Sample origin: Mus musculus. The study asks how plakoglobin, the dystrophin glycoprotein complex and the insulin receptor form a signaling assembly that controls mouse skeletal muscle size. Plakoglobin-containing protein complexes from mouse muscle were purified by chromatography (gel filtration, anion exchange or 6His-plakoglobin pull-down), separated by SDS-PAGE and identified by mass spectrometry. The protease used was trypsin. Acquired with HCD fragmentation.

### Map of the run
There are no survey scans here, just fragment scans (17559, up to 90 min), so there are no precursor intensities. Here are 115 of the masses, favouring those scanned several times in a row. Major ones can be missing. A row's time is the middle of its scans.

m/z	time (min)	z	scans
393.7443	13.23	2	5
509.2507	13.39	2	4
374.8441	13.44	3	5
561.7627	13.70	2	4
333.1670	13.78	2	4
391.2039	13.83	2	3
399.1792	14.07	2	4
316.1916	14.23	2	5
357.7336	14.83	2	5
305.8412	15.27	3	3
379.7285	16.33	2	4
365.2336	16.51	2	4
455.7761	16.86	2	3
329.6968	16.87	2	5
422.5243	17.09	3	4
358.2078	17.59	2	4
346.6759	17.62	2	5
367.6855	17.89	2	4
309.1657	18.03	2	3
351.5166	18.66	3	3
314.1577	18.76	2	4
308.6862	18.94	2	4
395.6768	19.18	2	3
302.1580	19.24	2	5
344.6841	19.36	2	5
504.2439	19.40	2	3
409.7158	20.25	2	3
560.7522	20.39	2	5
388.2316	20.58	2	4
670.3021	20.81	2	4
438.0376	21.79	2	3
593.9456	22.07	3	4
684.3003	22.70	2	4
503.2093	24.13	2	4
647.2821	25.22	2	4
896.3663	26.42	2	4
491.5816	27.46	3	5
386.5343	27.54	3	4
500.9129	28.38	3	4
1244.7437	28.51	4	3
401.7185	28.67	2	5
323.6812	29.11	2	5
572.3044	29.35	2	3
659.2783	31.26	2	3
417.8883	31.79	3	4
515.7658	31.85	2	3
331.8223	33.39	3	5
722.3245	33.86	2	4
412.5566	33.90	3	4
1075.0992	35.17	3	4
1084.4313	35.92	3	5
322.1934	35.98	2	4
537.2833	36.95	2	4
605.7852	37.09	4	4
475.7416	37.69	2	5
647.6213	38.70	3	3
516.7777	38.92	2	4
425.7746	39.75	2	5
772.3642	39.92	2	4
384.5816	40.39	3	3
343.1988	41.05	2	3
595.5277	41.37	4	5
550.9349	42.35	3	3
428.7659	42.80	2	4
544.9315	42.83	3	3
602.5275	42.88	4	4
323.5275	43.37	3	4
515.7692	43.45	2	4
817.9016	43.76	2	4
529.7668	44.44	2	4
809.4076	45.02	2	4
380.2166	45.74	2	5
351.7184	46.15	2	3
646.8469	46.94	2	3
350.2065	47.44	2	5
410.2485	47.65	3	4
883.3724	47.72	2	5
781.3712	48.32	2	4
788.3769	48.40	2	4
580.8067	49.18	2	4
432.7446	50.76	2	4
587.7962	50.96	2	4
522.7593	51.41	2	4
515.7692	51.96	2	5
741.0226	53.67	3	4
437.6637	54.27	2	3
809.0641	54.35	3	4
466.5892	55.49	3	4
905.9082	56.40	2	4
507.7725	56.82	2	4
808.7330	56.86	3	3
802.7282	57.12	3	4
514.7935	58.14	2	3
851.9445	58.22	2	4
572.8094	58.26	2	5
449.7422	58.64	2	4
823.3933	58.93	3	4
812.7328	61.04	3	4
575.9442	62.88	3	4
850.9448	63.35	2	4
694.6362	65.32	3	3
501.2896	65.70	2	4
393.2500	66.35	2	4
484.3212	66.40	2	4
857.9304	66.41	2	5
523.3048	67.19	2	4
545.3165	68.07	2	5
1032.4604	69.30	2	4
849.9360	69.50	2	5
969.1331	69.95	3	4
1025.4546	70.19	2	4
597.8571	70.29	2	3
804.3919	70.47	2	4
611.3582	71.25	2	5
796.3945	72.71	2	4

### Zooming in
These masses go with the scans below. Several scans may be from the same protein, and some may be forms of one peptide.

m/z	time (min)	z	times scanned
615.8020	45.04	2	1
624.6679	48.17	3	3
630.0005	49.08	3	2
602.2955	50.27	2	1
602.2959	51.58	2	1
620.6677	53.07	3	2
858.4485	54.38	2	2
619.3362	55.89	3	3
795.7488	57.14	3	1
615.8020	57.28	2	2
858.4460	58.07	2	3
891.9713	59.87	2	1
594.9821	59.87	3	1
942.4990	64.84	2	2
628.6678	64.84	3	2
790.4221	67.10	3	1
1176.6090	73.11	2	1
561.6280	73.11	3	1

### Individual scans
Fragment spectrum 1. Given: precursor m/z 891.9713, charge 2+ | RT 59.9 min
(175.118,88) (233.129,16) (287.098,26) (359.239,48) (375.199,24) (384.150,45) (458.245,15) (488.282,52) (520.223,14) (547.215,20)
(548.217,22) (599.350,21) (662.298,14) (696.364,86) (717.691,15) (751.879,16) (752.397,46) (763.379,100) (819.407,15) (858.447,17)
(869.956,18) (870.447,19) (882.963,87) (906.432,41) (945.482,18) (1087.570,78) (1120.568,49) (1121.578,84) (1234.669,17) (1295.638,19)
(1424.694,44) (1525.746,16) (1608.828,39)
Likeliest peptide: (+27.99)-LVPSRDQTLQEELAR, 0.25; else LVPS(+27.99)RDQTLQEELAR, 0.05
The peaks do not settle the modification site.
Peak labels (best match):
- y13-NH3++, 763.379
- y1+, 175.118
- parent-H2O++, 882.963
- b6+, 696.364
- y9+, 1087.570
- y4+, 488.282
- y3+, 359.239
- b12+, 1424.694
- b14+, 1608.828
- y13-NH3+, 1525.746

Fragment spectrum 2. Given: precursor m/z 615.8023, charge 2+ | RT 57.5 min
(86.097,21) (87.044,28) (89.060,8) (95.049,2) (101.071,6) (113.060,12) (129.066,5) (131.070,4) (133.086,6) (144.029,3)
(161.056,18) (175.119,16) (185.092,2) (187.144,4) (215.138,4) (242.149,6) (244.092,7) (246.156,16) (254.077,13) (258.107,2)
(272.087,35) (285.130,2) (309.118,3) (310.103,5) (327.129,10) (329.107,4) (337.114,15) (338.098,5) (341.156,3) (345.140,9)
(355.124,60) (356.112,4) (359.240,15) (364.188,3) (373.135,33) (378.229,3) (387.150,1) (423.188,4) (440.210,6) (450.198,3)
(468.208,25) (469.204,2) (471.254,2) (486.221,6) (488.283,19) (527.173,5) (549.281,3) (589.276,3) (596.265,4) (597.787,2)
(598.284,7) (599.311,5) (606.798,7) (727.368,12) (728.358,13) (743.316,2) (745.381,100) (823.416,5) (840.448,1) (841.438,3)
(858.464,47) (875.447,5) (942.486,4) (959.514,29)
Likeliest peptide: (+27.99)-DQTLQEELAR, 0.90
Peak labels:
- y6+, 745.381
- b3-H2O+, 355.124
- y7+, 858.464
- b2+, 272.087
- b3+, 373.135
- y8+, 959.514
- b4-H2O+, 468.208
- imm L/I, 86.097
- y4+, 488.283
- y2+, 246.156
- y1+, 175.119
- y3+, 359.240
- b2-H2O+, 254.077
- y6-NH3+, 728.358
- y6-H2O+, 727.368
- a3+, 345.140
- parent-H2O++, 606.798
- a2+, 244.092
- int. LQ, 242.149
- imm Q, 101.071
- b4+, 486.221
- y5-H2O+, 599.311
- b3-NH3+, 356.112
- int. TL, 215.138
- int. TL-CO, 187.144
- y8-NH3+, 942.486
- b5-H2O+, 596.265
- y6-H2O++, 364.188
- y7-NH3+, 841.438
- b1+, 144.029
- b6+, 743.316
- y4-NH3+, 471.254
- int. QE, 258.107
- y7-H2O+, 840.448
- int. QEE, 387.150

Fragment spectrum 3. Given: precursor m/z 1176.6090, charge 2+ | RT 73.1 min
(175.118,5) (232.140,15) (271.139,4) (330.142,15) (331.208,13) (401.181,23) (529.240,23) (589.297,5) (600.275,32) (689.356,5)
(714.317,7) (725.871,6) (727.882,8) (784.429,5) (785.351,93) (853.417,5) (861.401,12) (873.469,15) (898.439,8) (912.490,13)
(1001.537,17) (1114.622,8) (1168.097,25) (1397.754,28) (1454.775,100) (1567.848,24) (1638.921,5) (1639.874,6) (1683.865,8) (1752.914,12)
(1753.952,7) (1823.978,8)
Likeliest peptide: (-17.03)-QFAAQANAIGPWIQGKVEEVGR, 0.99
Peak labels:
- y13+, 1454.775
- b8+, 785.351
- b6+, 600.275
- y12+, 1397.754
- parent-NH3++, 1168.097
- y14+, 1567.848
- b5+, 529.240
- b4+, 401.181
- y9+, 1001.537
- y2+, 232.140
- b3+, 330.142
- y8+, 873.469
- y17++, 912.490
- y3+, 331.208
- y16+, 1752.914
- y13++, 727.882
- y10+, 1114.622
- y17+, 1823.978
- b9+, 898.439
- b7+, 714.317
- y15+, 1638.921
- y5+, 589.297
- y14++, 784.429
- y1+, 175.118
- int. AAQ, 271.139

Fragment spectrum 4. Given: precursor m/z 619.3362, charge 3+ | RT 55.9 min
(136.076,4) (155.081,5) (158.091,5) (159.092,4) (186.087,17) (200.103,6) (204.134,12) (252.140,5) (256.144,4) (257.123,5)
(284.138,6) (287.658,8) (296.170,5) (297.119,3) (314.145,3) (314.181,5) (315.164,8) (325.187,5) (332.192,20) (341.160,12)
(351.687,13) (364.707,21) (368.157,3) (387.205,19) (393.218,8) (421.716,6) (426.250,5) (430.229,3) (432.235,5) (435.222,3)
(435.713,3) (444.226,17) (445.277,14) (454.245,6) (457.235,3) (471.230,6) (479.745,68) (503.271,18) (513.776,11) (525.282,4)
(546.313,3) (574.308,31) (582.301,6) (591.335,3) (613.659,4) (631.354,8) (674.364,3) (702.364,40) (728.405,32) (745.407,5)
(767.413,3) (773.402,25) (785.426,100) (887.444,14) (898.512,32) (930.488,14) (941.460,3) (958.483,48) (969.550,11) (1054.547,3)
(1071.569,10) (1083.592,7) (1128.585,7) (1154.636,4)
Likeliest peptide: RQFAAQANAIGPWIQGK, 0.99
Peak labels:
- y7+, 785.426
- b9++, 479.745
- b9+, 958.483
- b6+, 702.364
- y8+, 898.512
- y6+, 728.405
- b5+, 574.308
- b7+, 773.402
- y6++, 364.707
- y3+, 332.192
- b7++, 387.205
- b4+, 503.271
- int. AN, 186.087
- b8++, 444.226
- y4+, 445.277
- b8+, 887.444
- a9+, 930.488
- b6++, 351.687
- int. GPW, 341.160
- y2+, 204.134
- y9+, 969.550
- b10+, 1071.569
- y5+, 631.354
- b5++, 287.658
- y7++, 393.218
- y3-NH3+, 315.164
- b11+, 1128.585
- y10+, 1083.592
- int. PWIQG, 582.301
- int. AQ, 200.103
- b9-NH3++, 471.230
- int. IGPW, 454.245
- int. PW, 284.138
- a7+, 745.407
- y3-H2O+, 314.181
- int. ANA, 257.123
- int. AN-CO, 158.091
- b4++, 252.140
- int. GP, 155.081
- b3+, 432.235
- int. PW-CO, 256.144
- int. PWIQ, 525.282
- y11+, 1154.636
- imm W, 159.092
- parent-NH3+++, 613.659
- int. QAN, 314.145
- b9-NH3+, 941.460
- b8-NH3++, 435.713
- a5+, 546.313
- b10-NH3+, 1054.547
- b8-H2O++, 435.222

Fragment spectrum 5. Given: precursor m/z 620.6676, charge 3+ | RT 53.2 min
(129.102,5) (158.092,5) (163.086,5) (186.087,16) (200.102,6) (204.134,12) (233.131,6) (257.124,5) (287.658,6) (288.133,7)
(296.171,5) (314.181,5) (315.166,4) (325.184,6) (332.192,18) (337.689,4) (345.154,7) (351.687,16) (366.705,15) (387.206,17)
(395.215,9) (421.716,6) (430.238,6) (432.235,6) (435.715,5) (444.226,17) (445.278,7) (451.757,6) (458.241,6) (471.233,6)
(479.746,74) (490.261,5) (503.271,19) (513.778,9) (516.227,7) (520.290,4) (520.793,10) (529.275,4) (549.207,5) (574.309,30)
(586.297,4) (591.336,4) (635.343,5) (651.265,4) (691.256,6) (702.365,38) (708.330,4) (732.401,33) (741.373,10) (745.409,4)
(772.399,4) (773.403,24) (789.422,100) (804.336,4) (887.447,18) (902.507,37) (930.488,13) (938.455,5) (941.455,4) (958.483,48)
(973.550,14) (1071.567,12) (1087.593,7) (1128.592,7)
Relative to scan 4, the neutral mass is about 3.99 Da heavier. Recurring here: scan 4's b8++, b9+, b9++, b10+, b11+, y2+, y3+ and y4+. Moved by the same mass, divided by the ion's charge: scan 4's y6+ to 732.401, y6++ to 366.705, y7+ to 789.422, y7++ to 395.215, y8+ to 902.507.
Likeliest peptide: RQFAAQANAIGPW(+3.99)IQGK, 0.90
Peak labels:
- y7+, 789.422
- b9++, 479.746
- b9+, 958.483
- b6+, 702.365
- y8+, 902.507
- y6+, 732.401
- b5+, 574.309
- b7+, 773.403
- b4+, 503.271
- y3+, 332.192
- b8+, 887.447
- b8++, 444.226
- b7++, 387.206
- int. AN, 186.087
- b6++, 351.687
- y6++, 366.705
- y9+, 973.550
- a9+, 930.488
- y2+, 204.134
- b10+, 1071.567
- y7++, 395.215
- int. GPW(+3.99), 345.154
- y4+, 445.278
- int. PW(+3.99), 288.133
- y10+, 1087.593
- b11+, 1128.592
- int. IGPW(+3.99), 458.241
- int. AQ, 200.102
- b5++, 287.658
- y8++, 451.757
- b9-NH3++, 471.233
- b3+, 432.235
- int. AN-CO, 158.092
- y3-H2O+, 314.181
- b8-NH3++, 435.715
- y1-H2O+, 129.102
- int. ANA, 257.124
- y3-NH3+, 315.166
- a7+, 745.409
- int. PW(+3.99)IQG, 586.297
- y7-NH3+, 772.399
- int. PW(+3.99)IQ, 529.275
- b9-NH3+, 941.455

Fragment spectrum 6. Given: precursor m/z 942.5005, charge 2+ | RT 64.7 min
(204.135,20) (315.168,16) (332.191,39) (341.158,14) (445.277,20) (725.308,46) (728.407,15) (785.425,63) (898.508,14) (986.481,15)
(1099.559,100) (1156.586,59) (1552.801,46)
Likeliest peptide: (+27.99)-RQFAAQANAIGPWIQGK, 0.30
Peak labels:
- b10+, 1099.559
- y7+, 785.425
- b11+, 1156.586
- b14+, 1552.801
- y3+, 332.191
- y4+, 445.277
- y2+, 204.135
- y3-NH3+, 315.168
- b9+, 986.481
- y6+, 728.407
- y8+, 898.508
- int. GPW, 341.158

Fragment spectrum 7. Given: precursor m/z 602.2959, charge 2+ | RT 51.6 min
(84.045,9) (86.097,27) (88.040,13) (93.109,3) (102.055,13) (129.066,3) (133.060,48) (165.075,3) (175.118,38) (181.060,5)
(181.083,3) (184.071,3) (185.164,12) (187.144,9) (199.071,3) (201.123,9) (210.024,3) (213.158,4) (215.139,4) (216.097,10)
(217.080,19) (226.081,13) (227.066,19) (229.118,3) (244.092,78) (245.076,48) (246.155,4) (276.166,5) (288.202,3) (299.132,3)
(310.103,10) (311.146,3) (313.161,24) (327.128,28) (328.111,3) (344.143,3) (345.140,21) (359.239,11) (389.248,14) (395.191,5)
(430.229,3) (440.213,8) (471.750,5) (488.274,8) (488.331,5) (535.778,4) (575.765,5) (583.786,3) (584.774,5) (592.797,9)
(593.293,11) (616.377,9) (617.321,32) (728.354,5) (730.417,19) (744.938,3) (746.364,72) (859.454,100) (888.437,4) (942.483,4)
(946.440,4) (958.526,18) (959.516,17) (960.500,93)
Relative to scan 2, this peptide measures about 27.01 Da lighter. Recurring here: that scan's y1+, y2+, y3+ and y4+.
Likeliest peptide: DQTLQ(+0.98)EELAR, 0.99
Peak labels:
- y7+, 859.454
- y8+, 960.500
- b2+, 244.092
- y6+, 746.364
- y1+, 175.118
- y5+, 617.321
- b3-H2O+, 327.128
- imm L/I, 86.097
- b3+, 345.140
- b2-NH3+, 227.066
- b2-H2O+, 226.081
- imm E, 102.055
- a1+, 88.040
- parent-H2O++, 593.293
- y3+, 359.239
- a2+, 216.097
- int. TL-CO, 187.144
- imm E-H2O, 84.045
- b4-H2O+, 440.213
- y4+, 488.274
- y6-H2O+, 728.354
- y8-H2O++, 471.750
- int. TL, 215.139
- y8-H2O+, 942.483
- y2+, 246.155
- y9-H2O++, 535.778
- b3-NH3+, 328.111
- y7++, 430.229

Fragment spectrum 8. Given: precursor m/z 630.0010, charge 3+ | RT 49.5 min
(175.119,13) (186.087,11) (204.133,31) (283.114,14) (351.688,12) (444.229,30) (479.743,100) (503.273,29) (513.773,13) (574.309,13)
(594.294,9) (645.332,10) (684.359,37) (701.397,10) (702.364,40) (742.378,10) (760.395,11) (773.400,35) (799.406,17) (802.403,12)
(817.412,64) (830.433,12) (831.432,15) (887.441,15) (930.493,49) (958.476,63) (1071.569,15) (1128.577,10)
Relative to scan 4, this peptide measures about 31.99 Da heavier. The peaks in common include scan 4's b7+, b8+, b8++, b9+, b9++, b10+, b11+ and y2+. Moved by the same mass: that scan's y6+ to 760.395, y7+ to 817.412, y8+ to 930.493.
Likeliest peptide: RQFAAQANAIGPW(+31.99)IQGK, 0.85
Peak labels:
- b9++, 479.743
- y7+, 817.412
- b9+, 958.476
- y8+, 930.493
- b6+, 702.364
- b6-H2O+, 684.359
- b7+, 773.400
- y2+, 204.133
- b8++, 444.229
- b4+, 503.273
- b8+, 887.441
- b10+, 1071.569
- b5+, 574.309
- y15++, 802.403
- b6++, 351.688
- int. AN, 186.087
- y6+, 760.395
- b11+, 1128.577

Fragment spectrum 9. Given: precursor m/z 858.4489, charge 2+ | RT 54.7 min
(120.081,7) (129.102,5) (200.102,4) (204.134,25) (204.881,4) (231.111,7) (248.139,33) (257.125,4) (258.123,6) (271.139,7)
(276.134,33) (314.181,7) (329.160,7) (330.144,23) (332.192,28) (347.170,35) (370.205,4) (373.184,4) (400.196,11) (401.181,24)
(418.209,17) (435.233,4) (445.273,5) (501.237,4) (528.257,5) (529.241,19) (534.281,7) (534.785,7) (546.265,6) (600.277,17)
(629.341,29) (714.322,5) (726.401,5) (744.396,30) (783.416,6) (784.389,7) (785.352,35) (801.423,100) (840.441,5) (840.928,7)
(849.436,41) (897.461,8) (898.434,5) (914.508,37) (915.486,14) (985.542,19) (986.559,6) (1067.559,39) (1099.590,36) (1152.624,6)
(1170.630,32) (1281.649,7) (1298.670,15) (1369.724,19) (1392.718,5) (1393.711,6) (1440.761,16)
Compared with scan 4, this peptide measures about 140.10 Da lighter. Shared peaks include that scan's y2+, y3+ and y4+.
Likeliest peptide: QFAAQANAIGPW(+15.99)IQGK, 0.65; else QFAAQANAIGP(+15.99)WIQGK, 0.05
The peaks do not settle the modification site.
Peak labels (best match):
- y7+, 801.423
- parent-H2O++, 849.436
- y8+, 914.508
- y10+, 1099.590
- b3+, 347.170
- b8-NH3+, 785.352
- b2+, 276.134
- a2+, 248.139
- y11+, 1170.630
- y6+, 744.396
- y3+, 332.192
- y2+, 204.134
- b4-NH3+, 401.181
- b3-NH3+, 330.144
- y13+, 1369.724
- y9+, 985.542
- b5-NH3+, 529.241
- b6-NH3+, 600.277
- b4+, 418.209
- y14+, 1440.761
- y12+, 1298.670
- b4-H2O+, 400.196
- b9-H2O+, 897.461
- b3-H2O+, 329.160
- int. AAQ, 271.139
- y3-H2O+, 314.181
- imm F, 120.081
- y12-NH3+, 1281.649
- b5+, 546.265
- b2-H2O+, 258.123
- b9-NH3+, 898.434
- y4+, 445.273
- b5-H2O+, 528.257
- y1-H2O+, 129.102
- b7-NH3+, 714.322
- int. AQ, 200.102
- int. ANAI, 370.205
- int. ANA, 257.125

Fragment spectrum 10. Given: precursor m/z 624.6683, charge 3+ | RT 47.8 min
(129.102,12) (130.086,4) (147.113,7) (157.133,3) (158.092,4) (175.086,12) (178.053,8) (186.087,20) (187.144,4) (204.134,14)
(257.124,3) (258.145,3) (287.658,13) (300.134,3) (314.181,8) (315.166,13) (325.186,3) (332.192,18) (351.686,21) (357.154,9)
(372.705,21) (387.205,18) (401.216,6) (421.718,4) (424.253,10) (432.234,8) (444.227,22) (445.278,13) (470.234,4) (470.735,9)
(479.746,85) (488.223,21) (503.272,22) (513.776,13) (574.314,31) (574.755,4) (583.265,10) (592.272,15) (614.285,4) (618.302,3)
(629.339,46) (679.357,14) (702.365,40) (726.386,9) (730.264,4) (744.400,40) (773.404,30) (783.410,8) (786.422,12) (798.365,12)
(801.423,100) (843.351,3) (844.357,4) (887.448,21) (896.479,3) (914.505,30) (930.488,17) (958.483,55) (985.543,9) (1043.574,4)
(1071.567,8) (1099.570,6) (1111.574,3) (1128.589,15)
Against scan 4, this peptide measures about 16.00 Da heavier. Recurring here: scan 4's b8++, b9+, b9++, b10+, b11+, y2+, y3+ and y4+. Shifted by that mass, divided by the ion's charge: scan 4's y6+ to 744.400, y6++ to 372.705, y7+ to 801.423, y7++ to 401.216, y8+ to 914.505.
Likeliest peptide: RQFAAQANAIGPW(+15.99)IQGK, 0.65; else RQFAAQANAIGP(+15.99)WIQGK, 0.05
The peaks do not settle the modification site.
Peak labels (best match):
- y7+, 801.423
- b9++, 479.746
- b9+, 958.483
- b6+, 702.365
- y6+, 744.400
- b5+, 574.314
- y8+, 914.505
- b7+, 773.404
- b8++, 444.227
- b4+, 503.272
- b8+, 887.448
- b6++, 351.686
- y6++, 372.705
- int. AN, 186.087
- b7++, 387.205
- y3+, 332.192
- a9+, 930.488
- b11+, 1128.589
- y2+, 204.134
- y3-NH3+, 315.166
- y4+, 445.278
- b5++, 287.658
- y1-H2O+, 129.102
- y9+, 985.543
- int. GPW(+15.99), 357.154
- b9-H2O++, 470.735
- b10+, 1071.567
- b3+, 432.234
- y3-H2O+, 314.181
- y1+, 147.113
- y7++, 401.216
- int. AN-CO, 158.092
- a10+, 1043.574
- y1-NH3+, 130.086
- int. ANA, 257.124
- int. PW(+15.99), 300.134

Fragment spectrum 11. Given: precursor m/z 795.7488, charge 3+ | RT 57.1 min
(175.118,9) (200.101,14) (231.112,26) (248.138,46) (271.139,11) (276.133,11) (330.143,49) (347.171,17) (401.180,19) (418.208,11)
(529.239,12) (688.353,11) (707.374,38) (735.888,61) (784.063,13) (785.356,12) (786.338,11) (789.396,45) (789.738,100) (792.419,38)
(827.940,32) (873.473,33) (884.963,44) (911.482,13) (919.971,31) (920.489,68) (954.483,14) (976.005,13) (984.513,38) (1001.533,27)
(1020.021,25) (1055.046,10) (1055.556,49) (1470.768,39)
Relative to scan 3, the neutral mass is about 33.02 Da heavier. Shared peaks include that scan's y1+, y8+ and y9+.
Likeliest peptide: QFAAQANAIGPW(+15.99)IQGKVEEVGR, 0.65; else QFAAQANAIGP(+15.99)WIQGKVEEVGR, 0.05
The peaks do not settle the modification site.
Peak labels (best match):
- parent-H2O+++, 789.738
- y17++, 920.489
- y13++, 735.888
- b3-NH3+, 330.143
- y20++, 1055.556
- a2+, 248.138
- y16++, 884.963
- y13+, 1470.768
- y14++, 792.419
- y18++, 984.513
- y12++, 707.374
- y8+, 873.473
- y15++, 827.940
- y9+, 1001.533
- y19++, 1020.021
- b4-NH3+, 401.180
- b3+, 347.171
- int. AQ, 200.101
- b10-H2O+, 954.483
- y18-NH3++, 976.005
- y17-H2O++, 911.482
- b8-NH3+, 785.356
- b5-NH3+, 529.239
- y6+, 688.353
- b4+, 418.208
- int. AAQ, 271.139
- b2+, 276.133
- y1+, 175.118

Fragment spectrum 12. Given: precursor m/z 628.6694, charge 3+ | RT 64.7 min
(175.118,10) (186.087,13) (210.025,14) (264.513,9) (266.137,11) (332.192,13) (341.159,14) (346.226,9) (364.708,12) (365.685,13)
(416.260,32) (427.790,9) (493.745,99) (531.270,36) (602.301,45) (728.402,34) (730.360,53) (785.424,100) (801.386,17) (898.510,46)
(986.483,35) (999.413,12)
Against scan 4, the neutral mass is about 28.00 Da heavier. Recurring here: scan 4's y3+, y6+, y6++, y7+ and y8+. Shifted by that mass, divided by the ion's charge: that scan's b4+ to 531.270, b4++ to 266.137, b5+ to 602.301, b6+ to 730.360, b6++ to 365.685.
Likeliest peptide: (+27.99)-RQFAAQANAIGPWIQGK, 0.85
Peak labels:
- y7+, 785.424
- b9++, 493.745
- b6+, 730.360
- y8+, 898.510
- b5+, 602.301
- b4+, 531.270
- b9+, 986.483
- y6+, 728.402
- b7+, 801.386
- int. GPW, 341.159
- y3+, 332.192
- b6++, 365.685
- int. AN, 186.087
- y6++, 364.708
- b4++, 266.137

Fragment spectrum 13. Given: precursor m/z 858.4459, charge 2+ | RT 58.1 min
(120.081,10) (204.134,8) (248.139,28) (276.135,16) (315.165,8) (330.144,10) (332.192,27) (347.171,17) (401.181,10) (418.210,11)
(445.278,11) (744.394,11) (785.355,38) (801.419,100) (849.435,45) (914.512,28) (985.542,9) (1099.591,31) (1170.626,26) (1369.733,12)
Compared with scan 4, this peptide measures about 140.11 Da lighter. Shared peaks include that scan's y2+, y3+ and y4+.
Likeliest peptide: QFAAQANAIGPW(+15.99)IQGK, 0.65; else QFAAQANAIGP(+15.99)WIQGK, 0.05
The peaks do not settle the modification site.
Peak labels (best match):
- y7+, 801.419
- parent-H2O++, 849.435
- b8-NH3+, 785.355
- y10+, 1099.591
- y8+, 914.512
- a2+, 248.139
- y3+, 332.192
- y11+, 1170.626
- b3+, 347.171
- b2+, 276.135
- y13+, 1369.733
- b4+, 418.210
- y6+, 744.394
- y4+, 445.278
- b4-NH3+, 401.181
- imm F, 120.081
- b3-NH3+, 330.144
- y9+, 985.542
- y3-NH3+, 315.165
- y2+, 204.134

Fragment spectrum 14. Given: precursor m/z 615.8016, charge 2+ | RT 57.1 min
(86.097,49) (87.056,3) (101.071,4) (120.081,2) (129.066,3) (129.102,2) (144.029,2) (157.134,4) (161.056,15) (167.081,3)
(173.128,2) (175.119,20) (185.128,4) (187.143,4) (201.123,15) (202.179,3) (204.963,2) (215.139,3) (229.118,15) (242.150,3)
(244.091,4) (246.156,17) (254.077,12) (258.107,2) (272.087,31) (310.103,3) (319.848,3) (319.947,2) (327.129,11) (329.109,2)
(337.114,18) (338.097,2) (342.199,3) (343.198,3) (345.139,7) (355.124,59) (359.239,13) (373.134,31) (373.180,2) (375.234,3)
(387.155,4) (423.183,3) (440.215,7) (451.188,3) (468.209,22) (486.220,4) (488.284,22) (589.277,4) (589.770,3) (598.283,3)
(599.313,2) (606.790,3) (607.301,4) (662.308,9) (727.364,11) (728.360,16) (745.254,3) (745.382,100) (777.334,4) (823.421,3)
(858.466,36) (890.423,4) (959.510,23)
The same precursor as scan 2 and at about the same time. Shared peaks include scan 2's b4+, y1+, y2+, y3+, y4+, y6+, y7+ and y8+.
Likeliest peptide: (+27.99)-DQTLQEELAR, 0.90
Peak labels:
- y6+, 745.382
- b3-H2O+, 355.124
- imm L/I, 86.097
- y7+, 858.466
- b2+, 272.087
- b3+, 373.134
- y8+, 959.510
- b4-H2O+, 468.209
- y4+, 488.284
- y1+, 175.119
- y2+, 246.156
- y6-NH3+, 728.360
- y3+, 359.239
- b2-H2O+, 254.077
- a3+, 345.139
- imm Q, 101.071
- int. TL-CO, 187.143
- int. LA-CO, 157.134
- b4+, 486.220
- a2+, 244.091
- int. LA, 185.128
- parent-H2O++, 606.790
- int. TL, 215.139
- int. LQ, 242.150
- int. QTL, 343.198
- y5-H2O+, 599.313
- int. QE, 258.107
- b1+, 144.029

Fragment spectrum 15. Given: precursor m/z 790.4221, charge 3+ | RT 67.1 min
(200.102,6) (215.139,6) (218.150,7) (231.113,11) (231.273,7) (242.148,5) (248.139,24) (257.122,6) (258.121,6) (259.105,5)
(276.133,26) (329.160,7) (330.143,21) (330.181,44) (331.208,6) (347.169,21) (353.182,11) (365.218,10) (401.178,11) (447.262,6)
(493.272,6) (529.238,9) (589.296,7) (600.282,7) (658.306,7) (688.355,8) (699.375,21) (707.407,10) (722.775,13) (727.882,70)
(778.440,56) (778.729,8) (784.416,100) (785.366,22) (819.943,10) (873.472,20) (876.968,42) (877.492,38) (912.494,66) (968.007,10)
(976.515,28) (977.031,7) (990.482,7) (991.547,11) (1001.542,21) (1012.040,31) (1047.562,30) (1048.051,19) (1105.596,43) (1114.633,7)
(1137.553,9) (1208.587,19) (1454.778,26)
Relative to scan 3, the neutral mass is about 17.04 Da heavier. The peaks in common include scan 3's y3+, y5+, y8+, y9+, y10+, y13+, y13++ and y17++.
Likeliest peptide: QFAAQANAIGPWIQGKVEEVGR, 0.90
Peak labels:
- parent-H2O+++, 784.416
- y13++, 727.882
- y17++, 912.494
- y16++, 876.968
- y19++, 1012.040
- y20++, 1047.562
- y18++, 976.515
- y13+, 1454.778
- b2+, 276.133
- a2+, 248.139
- b8-NH3+, 785.366
- b3+, 347.169
- y9+, 1001.542
- b3-NH3+, 330.143
- y12++, 699.375
- y8+, 873.472
- b4-NH3+, 401.178
- y18-NH3++, 968.007
- y15++, 819.943
- b5-NH3+, 529.238
- y6+, 688.355
- y5+, 589.296
- b3-H2O+, 329.160
- b6-NH3+, 600.282
- y10+, 1114.633
- int. AQ, 200.102
- b2-H2O+, 258.121
- y3+, 331.208
- int. ANA, 257.122
- int. IQ, 242.148
- b2-NH3+, 259.105

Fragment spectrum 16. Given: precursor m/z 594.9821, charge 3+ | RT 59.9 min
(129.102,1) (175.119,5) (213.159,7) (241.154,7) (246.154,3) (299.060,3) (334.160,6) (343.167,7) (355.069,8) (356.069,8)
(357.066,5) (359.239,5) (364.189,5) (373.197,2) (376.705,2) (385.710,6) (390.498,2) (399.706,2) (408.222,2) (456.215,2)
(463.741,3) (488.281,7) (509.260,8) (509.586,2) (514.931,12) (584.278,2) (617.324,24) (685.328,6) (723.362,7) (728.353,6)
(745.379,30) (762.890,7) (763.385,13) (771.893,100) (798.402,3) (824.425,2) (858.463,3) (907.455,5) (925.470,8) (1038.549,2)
Against scan 2, this peptide measures about 552.33 Da heavier. Shared peaks include that scan's y1+, y2+, y3+, y4+, y6+ and y7+. Shifted by that mass: scan 2's b2+ to 824.425 (b7+ here), b3+ to 925.470 (b8+ here), b4+ to 1038.549 (b9+ here).
Likeliest peptide: (+27.99)-LVPSRDQTLQEELAR, 0.85
Peak labels:
- y13++, 771.893
- y6+, 745.379
- y5+, 617.324
- y13-NH3++, 763.385
- y13+++, 514.931
- b8+, 925.470
- b2+, 241.154
- y13-H2O++, 762.890
- y4+, 488.281
- y12++, 723.362
- a2+, 213.159
- int. PSRDQT, 685.328
- y6-NH3+, 728.353
- y1+, 175.119
- b8-H2O+, 907.455
- y6-H2O++, 364.189
- y3+, 359.239
- y7+, 858.463
- y2+, 246.154
- b9+, 1038.549
- int. PSRDQ, 584.278
- b7+, 824.425
- int. PSRD, 456.215
- y6++, 373.197

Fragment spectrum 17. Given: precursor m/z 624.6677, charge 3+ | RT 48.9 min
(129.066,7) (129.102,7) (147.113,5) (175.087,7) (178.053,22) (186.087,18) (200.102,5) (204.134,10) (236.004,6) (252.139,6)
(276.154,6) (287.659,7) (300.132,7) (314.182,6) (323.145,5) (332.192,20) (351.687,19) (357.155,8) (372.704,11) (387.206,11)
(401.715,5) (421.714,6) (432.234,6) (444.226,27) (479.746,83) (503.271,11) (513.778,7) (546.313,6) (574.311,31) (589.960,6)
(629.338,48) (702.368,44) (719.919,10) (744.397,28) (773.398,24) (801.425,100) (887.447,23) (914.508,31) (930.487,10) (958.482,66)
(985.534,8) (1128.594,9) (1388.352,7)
Against scan 4, the neutral mass is about 15.99 Da heavier. Recurring here: that scan's b7++, b8+, b8++, b9+, b9++, b11+, y2+ and y3+. Moved by the same mass, divided by the ion's charge: scan 4's y6+ to 744.397, y6++ to 372.704, y7+ to 801.425, y8+ to 914.508, y9+ to 985.534.
Likeliest peptide: RQFAAQANAIGPW(+15.99)IQGK, 0.65; else RQFAAQANAIGP(+15.99)WIQGK, 0.05
The peaks do not settle the modification site.
Peak labels (best match):
- y7+, 801.425
- b9++, 479.746
- b9+, 958.482
- b6+, 702.368
- y8+, 914.508
- b5+, 574.311
- y6+, 744.397
- b8++, 444.226
- b7+, 773.398
- b8+, 887.447
- y3+, 332.192
- b6++, 351.687
- int. AN, 186.087
- b7++, 387.206
- y6++, 372.704
- b4+, 503.271
- y2+, 204.134
- a9+, 930.487
- b11+, 1128.594
- y9+, 985.534
- int. GPW(+15.99), 357.155
- b5++, 287.659
- int. PW(+15.99), 300.132
- y1-H2O+, 129.102
- b4++, 252.139
- y3-H2O+, 314.182
- a5+, 546.313
- b3+, 432.234
- int. AQ, 200.102
- y1+, 147.113

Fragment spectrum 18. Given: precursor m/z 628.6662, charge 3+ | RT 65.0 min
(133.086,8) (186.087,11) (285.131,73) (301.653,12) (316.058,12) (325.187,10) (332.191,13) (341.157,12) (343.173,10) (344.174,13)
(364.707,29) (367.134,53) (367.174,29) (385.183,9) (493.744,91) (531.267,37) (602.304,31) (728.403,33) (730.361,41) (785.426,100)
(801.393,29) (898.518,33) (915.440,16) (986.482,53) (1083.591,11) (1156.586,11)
The same precursor as scan 12 and at about the same time. Recurring here: scan 12's b7+, b9+, b9++, y3+, y6+, y6++, y7+ and y8+.
Likeliest peptide: (+27.99)-RQFAAQANAIGPWIQGK, 0.80
Peak labels:
- y7+, 785.426
- b9++, 493.744
- b9+, 986.482
- b6+, 730.361
- b4+, 531.267
- y8+, 898.518
- y6+, 728.403
- b5+, 602.304
- y6++, 364.707
- b7+, 801.393
- b8+, 915.440
- y3+, 332.191
- int. GPW, 341.157
- b5++, 301.653
- int. AN, 186.087
- y10+, 1083.591
- b11+, 1156.586
- int. AQAN, 385.183

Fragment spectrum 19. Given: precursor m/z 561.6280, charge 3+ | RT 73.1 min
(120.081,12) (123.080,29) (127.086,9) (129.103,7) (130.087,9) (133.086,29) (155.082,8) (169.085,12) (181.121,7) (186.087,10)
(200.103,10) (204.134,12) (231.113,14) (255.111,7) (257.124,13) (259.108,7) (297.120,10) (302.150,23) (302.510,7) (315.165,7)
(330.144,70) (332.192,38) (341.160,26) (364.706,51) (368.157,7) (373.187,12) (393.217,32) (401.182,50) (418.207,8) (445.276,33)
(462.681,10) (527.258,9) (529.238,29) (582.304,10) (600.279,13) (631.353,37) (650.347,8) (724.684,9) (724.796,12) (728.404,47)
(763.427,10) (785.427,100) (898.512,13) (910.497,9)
Relative to scan 3, the neutral mass is about 669.34 Da lighter. Recurring here: that scan's b3+, b4+, b5+ and b6+. Shifted by that mass: scan 3's y8+ to 204.134 (y2+ here), y9+ to 332.192 (y3+ here), y10+ to 445.276 (y4+ here), y12+ to 728.404 (y6+ here), y13+ to 785.427 (y7+ here).
Likeliest peptide: (-17.03)-QFAAQANAIGPWIQGK, 0.99
Peak labels:
- y7+, 785.427
- b3+, 330.144
- y6++, 364.706
- b4+, 401.182
- y6+, 728.404
- y3+, 332.192
- y5+, 631.353
- y4+, 445.276
- y7++, 393.217
- b5+, 529.238
- int. GPW, 341.160
- a3+, 302.150
- a2+, 231.113
- y8+, 898.512
- b6+, 600.279
- int. ANA, 257.124
- imm F, 120.081
- y2+, 204.134
- a4+, 373.187
- int. AN, 186.087
- int. AQ, 200.103
- int. PWIQG, 582.304
- int. GP-CO, 127.086
- y1-NH3+, 130.087
- int. GP, 155.082
- int. FAAQ, 418.207
- b2+, 259.108
- y3-NH3+, 315.165
- y1-H2O+, 129.103

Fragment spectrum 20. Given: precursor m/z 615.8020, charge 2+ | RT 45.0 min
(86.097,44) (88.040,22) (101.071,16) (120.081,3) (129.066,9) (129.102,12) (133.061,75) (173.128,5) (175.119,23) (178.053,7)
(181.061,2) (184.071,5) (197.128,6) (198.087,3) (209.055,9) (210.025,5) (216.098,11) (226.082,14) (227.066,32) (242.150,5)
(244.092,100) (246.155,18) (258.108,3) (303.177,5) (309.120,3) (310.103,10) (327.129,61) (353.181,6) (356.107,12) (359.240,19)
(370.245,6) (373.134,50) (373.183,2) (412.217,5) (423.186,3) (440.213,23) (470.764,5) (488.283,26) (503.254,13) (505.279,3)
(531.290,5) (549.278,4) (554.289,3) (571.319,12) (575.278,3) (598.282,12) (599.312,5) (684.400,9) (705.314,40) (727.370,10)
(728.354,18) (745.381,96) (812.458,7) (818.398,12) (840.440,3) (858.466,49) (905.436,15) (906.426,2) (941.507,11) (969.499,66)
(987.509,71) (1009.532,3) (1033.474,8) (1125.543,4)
The same precursor as scan 2, but 12 min earlier. A modification may sit on another residue here, which would move the fragments between the two sites. Shared peaks include scan 2's b3+, y1+, y2+, y3+, y4+, y6+ and y7+.
Likeliest peptide: DQT(+27.99)LQEELAR, 0.90
Peak labels:
- b2+, 244.092
- y6+, 745.381
- y8+, 987.509
- y8-H2O+, 969.499
- b3+, 373.134
- y7+, 858.466
- imm L/I, 86.097
- b2-NH3+, 227.066
- y4+, 488.283
- y1+, 175.119
- a1+, 88.040
- y3+, 359.240
- y2+, 246.155
- y6-NH3+, 728.354
- imm Q, 101.071
- b2-H2O+, 226.082
- b3-NH3+, 356.107
- a2+, 216.098
- y6-H2O+, 727.370
- int. LQ, 242.150
- y5-H2O+, 599.312
- y9-H2O++, 549.278
- int. QT(+27.99), 258.108

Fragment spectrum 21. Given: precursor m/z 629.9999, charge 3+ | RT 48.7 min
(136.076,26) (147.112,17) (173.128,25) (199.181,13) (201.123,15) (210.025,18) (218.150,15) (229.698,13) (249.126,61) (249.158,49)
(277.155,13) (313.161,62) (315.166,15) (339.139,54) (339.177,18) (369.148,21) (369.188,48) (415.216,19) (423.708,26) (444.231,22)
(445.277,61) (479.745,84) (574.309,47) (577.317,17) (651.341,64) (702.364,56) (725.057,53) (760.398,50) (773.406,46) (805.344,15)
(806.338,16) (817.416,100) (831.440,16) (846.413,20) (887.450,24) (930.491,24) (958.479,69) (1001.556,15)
The same precursor as scan 8. Recurring here: scan 8's b7+, b8+, b8++, b9+, b9++, y6+, y7+ and y8+.
Likeliest peptide: RQFAAQANAIGPW(+31.99)IQGK, 0.90
Peak labels:
- y7+, 817.416
- b9++, 479.745
- b9+, 958.479
- y4+, 445.277
- b6+, 702.364
- y6+, 760.398
- b5+, 574.309
- b7+, 773.406
- b8+, 887.450
- y8+, 930.491
- b8++, 444.231
- b3-NH3+, 415.216
- y1+, 147.112
- y3-NH3+, 315.166
- y9+, 1001.556

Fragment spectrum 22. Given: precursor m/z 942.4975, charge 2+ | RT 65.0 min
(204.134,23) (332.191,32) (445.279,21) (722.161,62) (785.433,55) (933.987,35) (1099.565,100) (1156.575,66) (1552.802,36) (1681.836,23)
Likeliest peptide: (+27.99)-RQFAAQANAIGPWIQGK, 0.30
Peak labels:
- b10+, 1099.565
- b11+, 1156.575
- y7+, 785.433
- b14+, 1552.802
- parent-NH3++, 933.987
- y3+, 332.191
- y2+, 204.134
- y4+, 445.279

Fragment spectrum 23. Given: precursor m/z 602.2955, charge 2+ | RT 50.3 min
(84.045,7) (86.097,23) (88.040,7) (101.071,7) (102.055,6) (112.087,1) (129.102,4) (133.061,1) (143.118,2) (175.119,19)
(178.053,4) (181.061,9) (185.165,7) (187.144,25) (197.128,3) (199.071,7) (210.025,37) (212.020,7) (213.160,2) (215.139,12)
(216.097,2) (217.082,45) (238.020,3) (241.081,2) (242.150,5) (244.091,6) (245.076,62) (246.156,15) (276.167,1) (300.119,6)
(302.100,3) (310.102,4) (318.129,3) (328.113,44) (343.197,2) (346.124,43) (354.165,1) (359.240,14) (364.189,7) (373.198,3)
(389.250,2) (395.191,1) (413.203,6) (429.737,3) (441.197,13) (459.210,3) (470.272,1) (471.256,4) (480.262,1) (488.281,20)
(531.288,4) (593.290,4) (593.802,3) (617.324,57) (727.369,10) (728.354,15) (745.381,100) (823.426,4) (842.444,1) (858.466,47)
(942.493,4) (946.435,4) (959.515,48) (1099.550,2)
The same precursor as scan 7. A modification may sit on another residue here, which would move the fragments between the two sites. The peaks in common include scan 7's y1+, y2+, y3+, y4+ and y5+.
Likeliest peptide: DQ(+0.98)TLQEELAR, 0.98
Peak labels:
- y6+, 745.381
- b2+, 245.076
- y5+, 617.324
- y8+, 959.515
- y7+, 858.466
- a2+, 217.082
- b3-H2O+, 328.113
- b3+, 346.124
- int. TL-CO, 187.144
- imm L/I, 86.097
- y4+, 488.281
- y1+, 175.119
- y6-NH3+, 728.354
- y2+, 246.156
- y3+, 359.240
- b4-H2O+, 441.197
- int. TL, 215.139
- y6-H2O+, 727.369
- y6-H2O++, 364.189
- a1+, 88.040
- imm Q, 101.071
- imm E-H2O, 84.045
- imm E, 102.055
- int. LQ, 242.150
- y4-NH3+, 471.256
- y8-NH3+, 942.493
- parent-H2O++, 593.290
- int. TL-H2O, 197.128
- a3+, 318.129
- b4+, 459.210
- y7++, 429.737
- y6++, 373.198
- int. TLQ, 343.197
- y8++, 480.262
- y4-H2O+, 470.272
- imm R-NH3, 112.087

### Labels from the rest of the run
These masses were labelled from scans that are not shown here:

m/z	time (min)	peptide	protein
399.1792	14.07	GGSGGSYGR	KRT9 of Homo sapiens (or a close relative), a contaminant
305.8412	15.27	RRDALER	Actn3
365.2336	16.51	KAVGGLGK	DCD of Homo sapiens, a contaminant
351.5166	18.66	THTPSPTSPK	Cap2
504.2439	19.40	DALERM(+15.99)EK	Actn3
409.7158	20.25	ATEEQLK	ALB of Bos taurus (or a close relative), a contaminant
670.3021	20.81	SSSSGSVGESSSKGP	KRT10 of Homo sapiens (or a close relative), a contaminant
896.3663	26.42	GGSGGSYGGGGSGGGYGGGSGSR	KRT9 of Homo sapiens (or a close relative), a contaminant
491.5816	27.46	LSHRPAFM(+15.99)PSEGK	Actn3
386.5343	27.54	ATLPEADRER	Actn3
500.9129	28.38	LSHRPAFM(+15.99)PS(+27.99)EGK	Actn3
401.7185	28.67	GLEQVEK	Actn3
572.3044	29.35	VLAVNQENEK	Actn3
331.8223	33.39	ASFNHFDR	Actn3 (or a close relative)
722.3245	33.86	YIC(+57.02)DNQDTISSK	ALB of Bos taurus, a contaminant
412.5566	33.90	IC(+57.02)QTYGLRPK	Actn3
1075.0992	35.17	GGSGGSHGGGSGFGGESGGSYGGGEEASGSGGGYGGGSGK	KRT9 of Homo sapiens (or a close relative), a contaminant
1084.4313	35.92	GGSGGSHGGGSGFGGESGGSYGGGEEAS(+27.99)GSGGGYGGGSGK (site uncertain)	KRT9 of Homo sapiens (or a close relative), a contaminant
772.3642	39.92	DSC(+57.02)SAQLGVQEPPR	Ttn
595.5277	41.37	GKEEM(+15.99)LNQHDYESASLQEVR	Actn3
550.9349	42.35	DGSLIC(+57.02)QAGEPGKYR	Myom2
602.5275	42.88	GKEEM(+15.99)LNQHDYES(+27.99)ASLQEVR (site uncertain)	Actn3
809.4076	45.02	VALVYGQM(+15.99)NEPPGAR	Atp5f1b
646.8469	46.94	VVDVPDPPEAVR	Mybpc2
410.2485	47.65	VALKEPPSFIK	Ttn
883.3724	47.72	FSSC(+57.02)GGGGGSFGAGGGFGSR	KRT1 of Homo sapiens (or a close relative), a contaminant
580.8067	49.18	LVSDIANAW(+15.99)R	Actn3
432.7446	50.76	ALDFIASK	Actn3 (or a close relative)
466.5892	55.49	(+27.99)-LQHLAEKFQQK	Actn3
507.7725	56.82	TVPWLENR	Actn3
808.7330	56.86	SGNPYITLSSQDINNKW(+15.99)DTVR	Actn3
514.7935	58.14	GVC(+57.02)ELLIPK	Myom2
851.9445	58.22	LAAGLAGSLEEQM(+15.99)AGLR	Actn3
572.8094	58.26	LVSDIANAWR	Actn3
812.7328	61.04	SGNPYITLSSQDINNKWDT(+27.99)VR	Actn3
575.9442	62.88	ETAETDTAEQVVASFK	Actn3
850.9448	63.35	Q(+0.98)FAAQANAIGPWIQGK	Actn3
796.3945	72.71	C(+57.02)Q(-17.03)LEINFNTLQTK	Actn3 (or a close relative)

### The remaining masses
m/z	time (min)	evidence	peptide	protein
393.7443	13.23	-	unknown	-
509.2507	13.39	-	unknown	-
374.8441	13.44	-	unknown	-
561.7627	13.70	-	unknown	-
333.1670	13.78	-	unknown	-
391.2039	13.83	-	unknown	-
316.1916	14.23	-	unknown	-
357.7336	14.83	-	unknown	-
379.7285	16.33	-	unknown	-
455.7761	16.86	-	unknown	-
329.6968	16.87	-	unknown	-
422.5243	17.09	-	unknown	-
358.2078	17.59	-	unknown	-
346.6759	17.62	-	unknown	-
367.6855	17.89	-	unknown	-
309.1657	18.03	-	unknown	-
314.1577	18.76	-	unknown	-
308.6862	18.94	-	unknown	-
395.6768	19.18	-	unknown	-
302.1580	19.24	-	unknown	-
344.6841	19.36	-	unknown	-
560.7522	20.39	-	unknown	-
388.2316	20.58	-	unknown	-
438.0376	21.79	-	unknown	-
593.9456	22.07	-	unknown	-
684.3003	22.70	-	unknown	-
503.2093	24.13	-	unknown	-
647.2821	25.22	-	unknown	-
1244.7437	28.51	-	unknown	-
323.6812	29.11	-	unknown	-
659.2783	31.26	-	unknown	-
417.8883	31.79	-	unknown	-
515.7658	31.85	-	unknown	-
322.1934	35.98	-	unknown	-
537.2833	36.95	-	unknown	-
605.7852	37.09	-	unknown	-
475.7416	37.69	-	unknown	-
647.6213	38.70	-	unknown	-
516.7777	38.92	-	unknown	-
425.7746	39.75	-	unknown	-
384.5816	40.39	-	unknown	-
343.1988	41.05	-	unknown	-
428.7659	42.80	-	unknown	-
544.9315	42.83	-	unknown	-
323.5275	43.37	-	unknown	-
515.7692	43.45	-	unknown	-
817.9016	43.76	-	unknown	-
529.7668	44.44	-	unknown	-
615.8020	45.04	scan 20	DQT(+27.99)LQEELAR	Actn3
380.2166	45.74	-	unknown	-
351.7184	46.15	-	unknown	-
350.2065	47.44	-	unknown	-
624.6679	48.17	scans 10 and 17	RQFAAQANAIGPW(+15.99)IQGK (uncertain)	Actn3, if the peptide is right
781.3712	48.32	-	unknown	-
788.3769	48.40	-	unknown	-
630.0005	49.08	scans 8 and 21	RQFAAQANAIGPW(+31.99)IQGK	Actn3
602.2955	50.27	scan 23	DQ(+0.98)TLQEELAR	Actn3
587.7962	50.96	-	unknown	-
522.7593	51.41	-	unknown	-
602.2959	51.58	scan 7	DQTLQ(+0.98)EELAR	Actn3
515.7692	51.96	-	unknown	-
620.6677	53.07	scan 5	RQFAAQANAIGPW(+3.99)IQGK	Actn3
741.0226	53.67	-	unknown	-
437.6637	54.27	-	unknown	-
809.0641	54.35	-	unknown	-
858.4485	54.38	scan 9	QFAAQANAIGPW(+15.99)IQGK (uncertain)	Actn3, if the peptide is right
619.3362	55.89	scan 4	RQFAAQANAIGPWIQGK	Actn3
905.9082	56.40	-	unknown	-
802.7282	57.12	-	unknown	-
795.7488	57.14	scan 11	QFAAQANAIGPW(+15.99)IQGKVEEVGR (uncertain)	Actn3, if the peptide is right
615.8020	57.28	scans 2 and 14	(+27.99)-DQTLQEELAR	Actn3
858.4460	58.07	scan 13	QFAAQANAIGPW(+15.99)IQGK (uncertain)	Actn3, if the peptide is right
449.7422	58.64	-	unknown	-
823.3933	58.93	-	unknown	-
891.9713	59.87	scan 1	(+27.99)-LVPSRDQTLQEELAR (only a guess)	Actn3, if the peptide is right
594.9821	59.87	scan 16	(+27.99)-LVPSRDQTLQEELAR	Actn3
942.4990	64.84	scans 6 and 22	(+27.99)-RQFAAQANAIGPWIQGK (only a guess)	Actn3, if the peptide is right
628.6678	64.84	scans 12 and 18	(+27.99)-RQFAAQANAIGPWIQGK	Actn3
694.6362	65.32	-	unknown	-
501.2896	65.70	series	likely a PEG-type polymer or detergent, one of a series 44.026 Da apart in neutral mass	-
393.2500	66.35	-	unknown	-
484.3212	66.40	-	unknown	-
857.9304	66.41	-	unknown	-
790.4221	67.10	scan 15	QFAAQANAIGPWIQGKVEEVGR	Actn3
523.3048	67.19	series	likely a PEG-type polymer or detergent, one of a series 44.026 Da apart in neutral mass	-
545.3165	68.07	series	likely a PEG-type polymer or detergent, one of a series 44.026 Da apart in neutral mass	-
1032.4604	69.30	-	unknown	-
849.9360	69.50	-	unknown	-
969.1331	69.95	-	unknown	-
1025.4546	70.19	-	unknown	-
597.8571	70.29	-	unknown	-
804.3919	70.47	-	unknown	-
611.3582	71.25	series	likely a PEG-type polymer or detergent, one of a series 44.026 Da apart in neutral mass	-
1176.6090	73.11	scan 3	(-17.03)-QFAAQANAIGPWIQGKVEEVGR	Actn3
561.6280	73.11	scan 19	(-17.03)-QFAAQANAIGPWIQGK	Actn3

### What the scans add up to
- Scans 2, 3, 4, 5, 7, 8, 12, 14, 15, 16, 19, 20, 21 and 23: 5 peptides of Alpha-actinin-3 (Actn3, O88990). These scans cover residues 623-637 and 646-668 of its 900 residues. Scans 1, 6, 9, 10, 11, 13, 17, 18 and 22 may belong here too.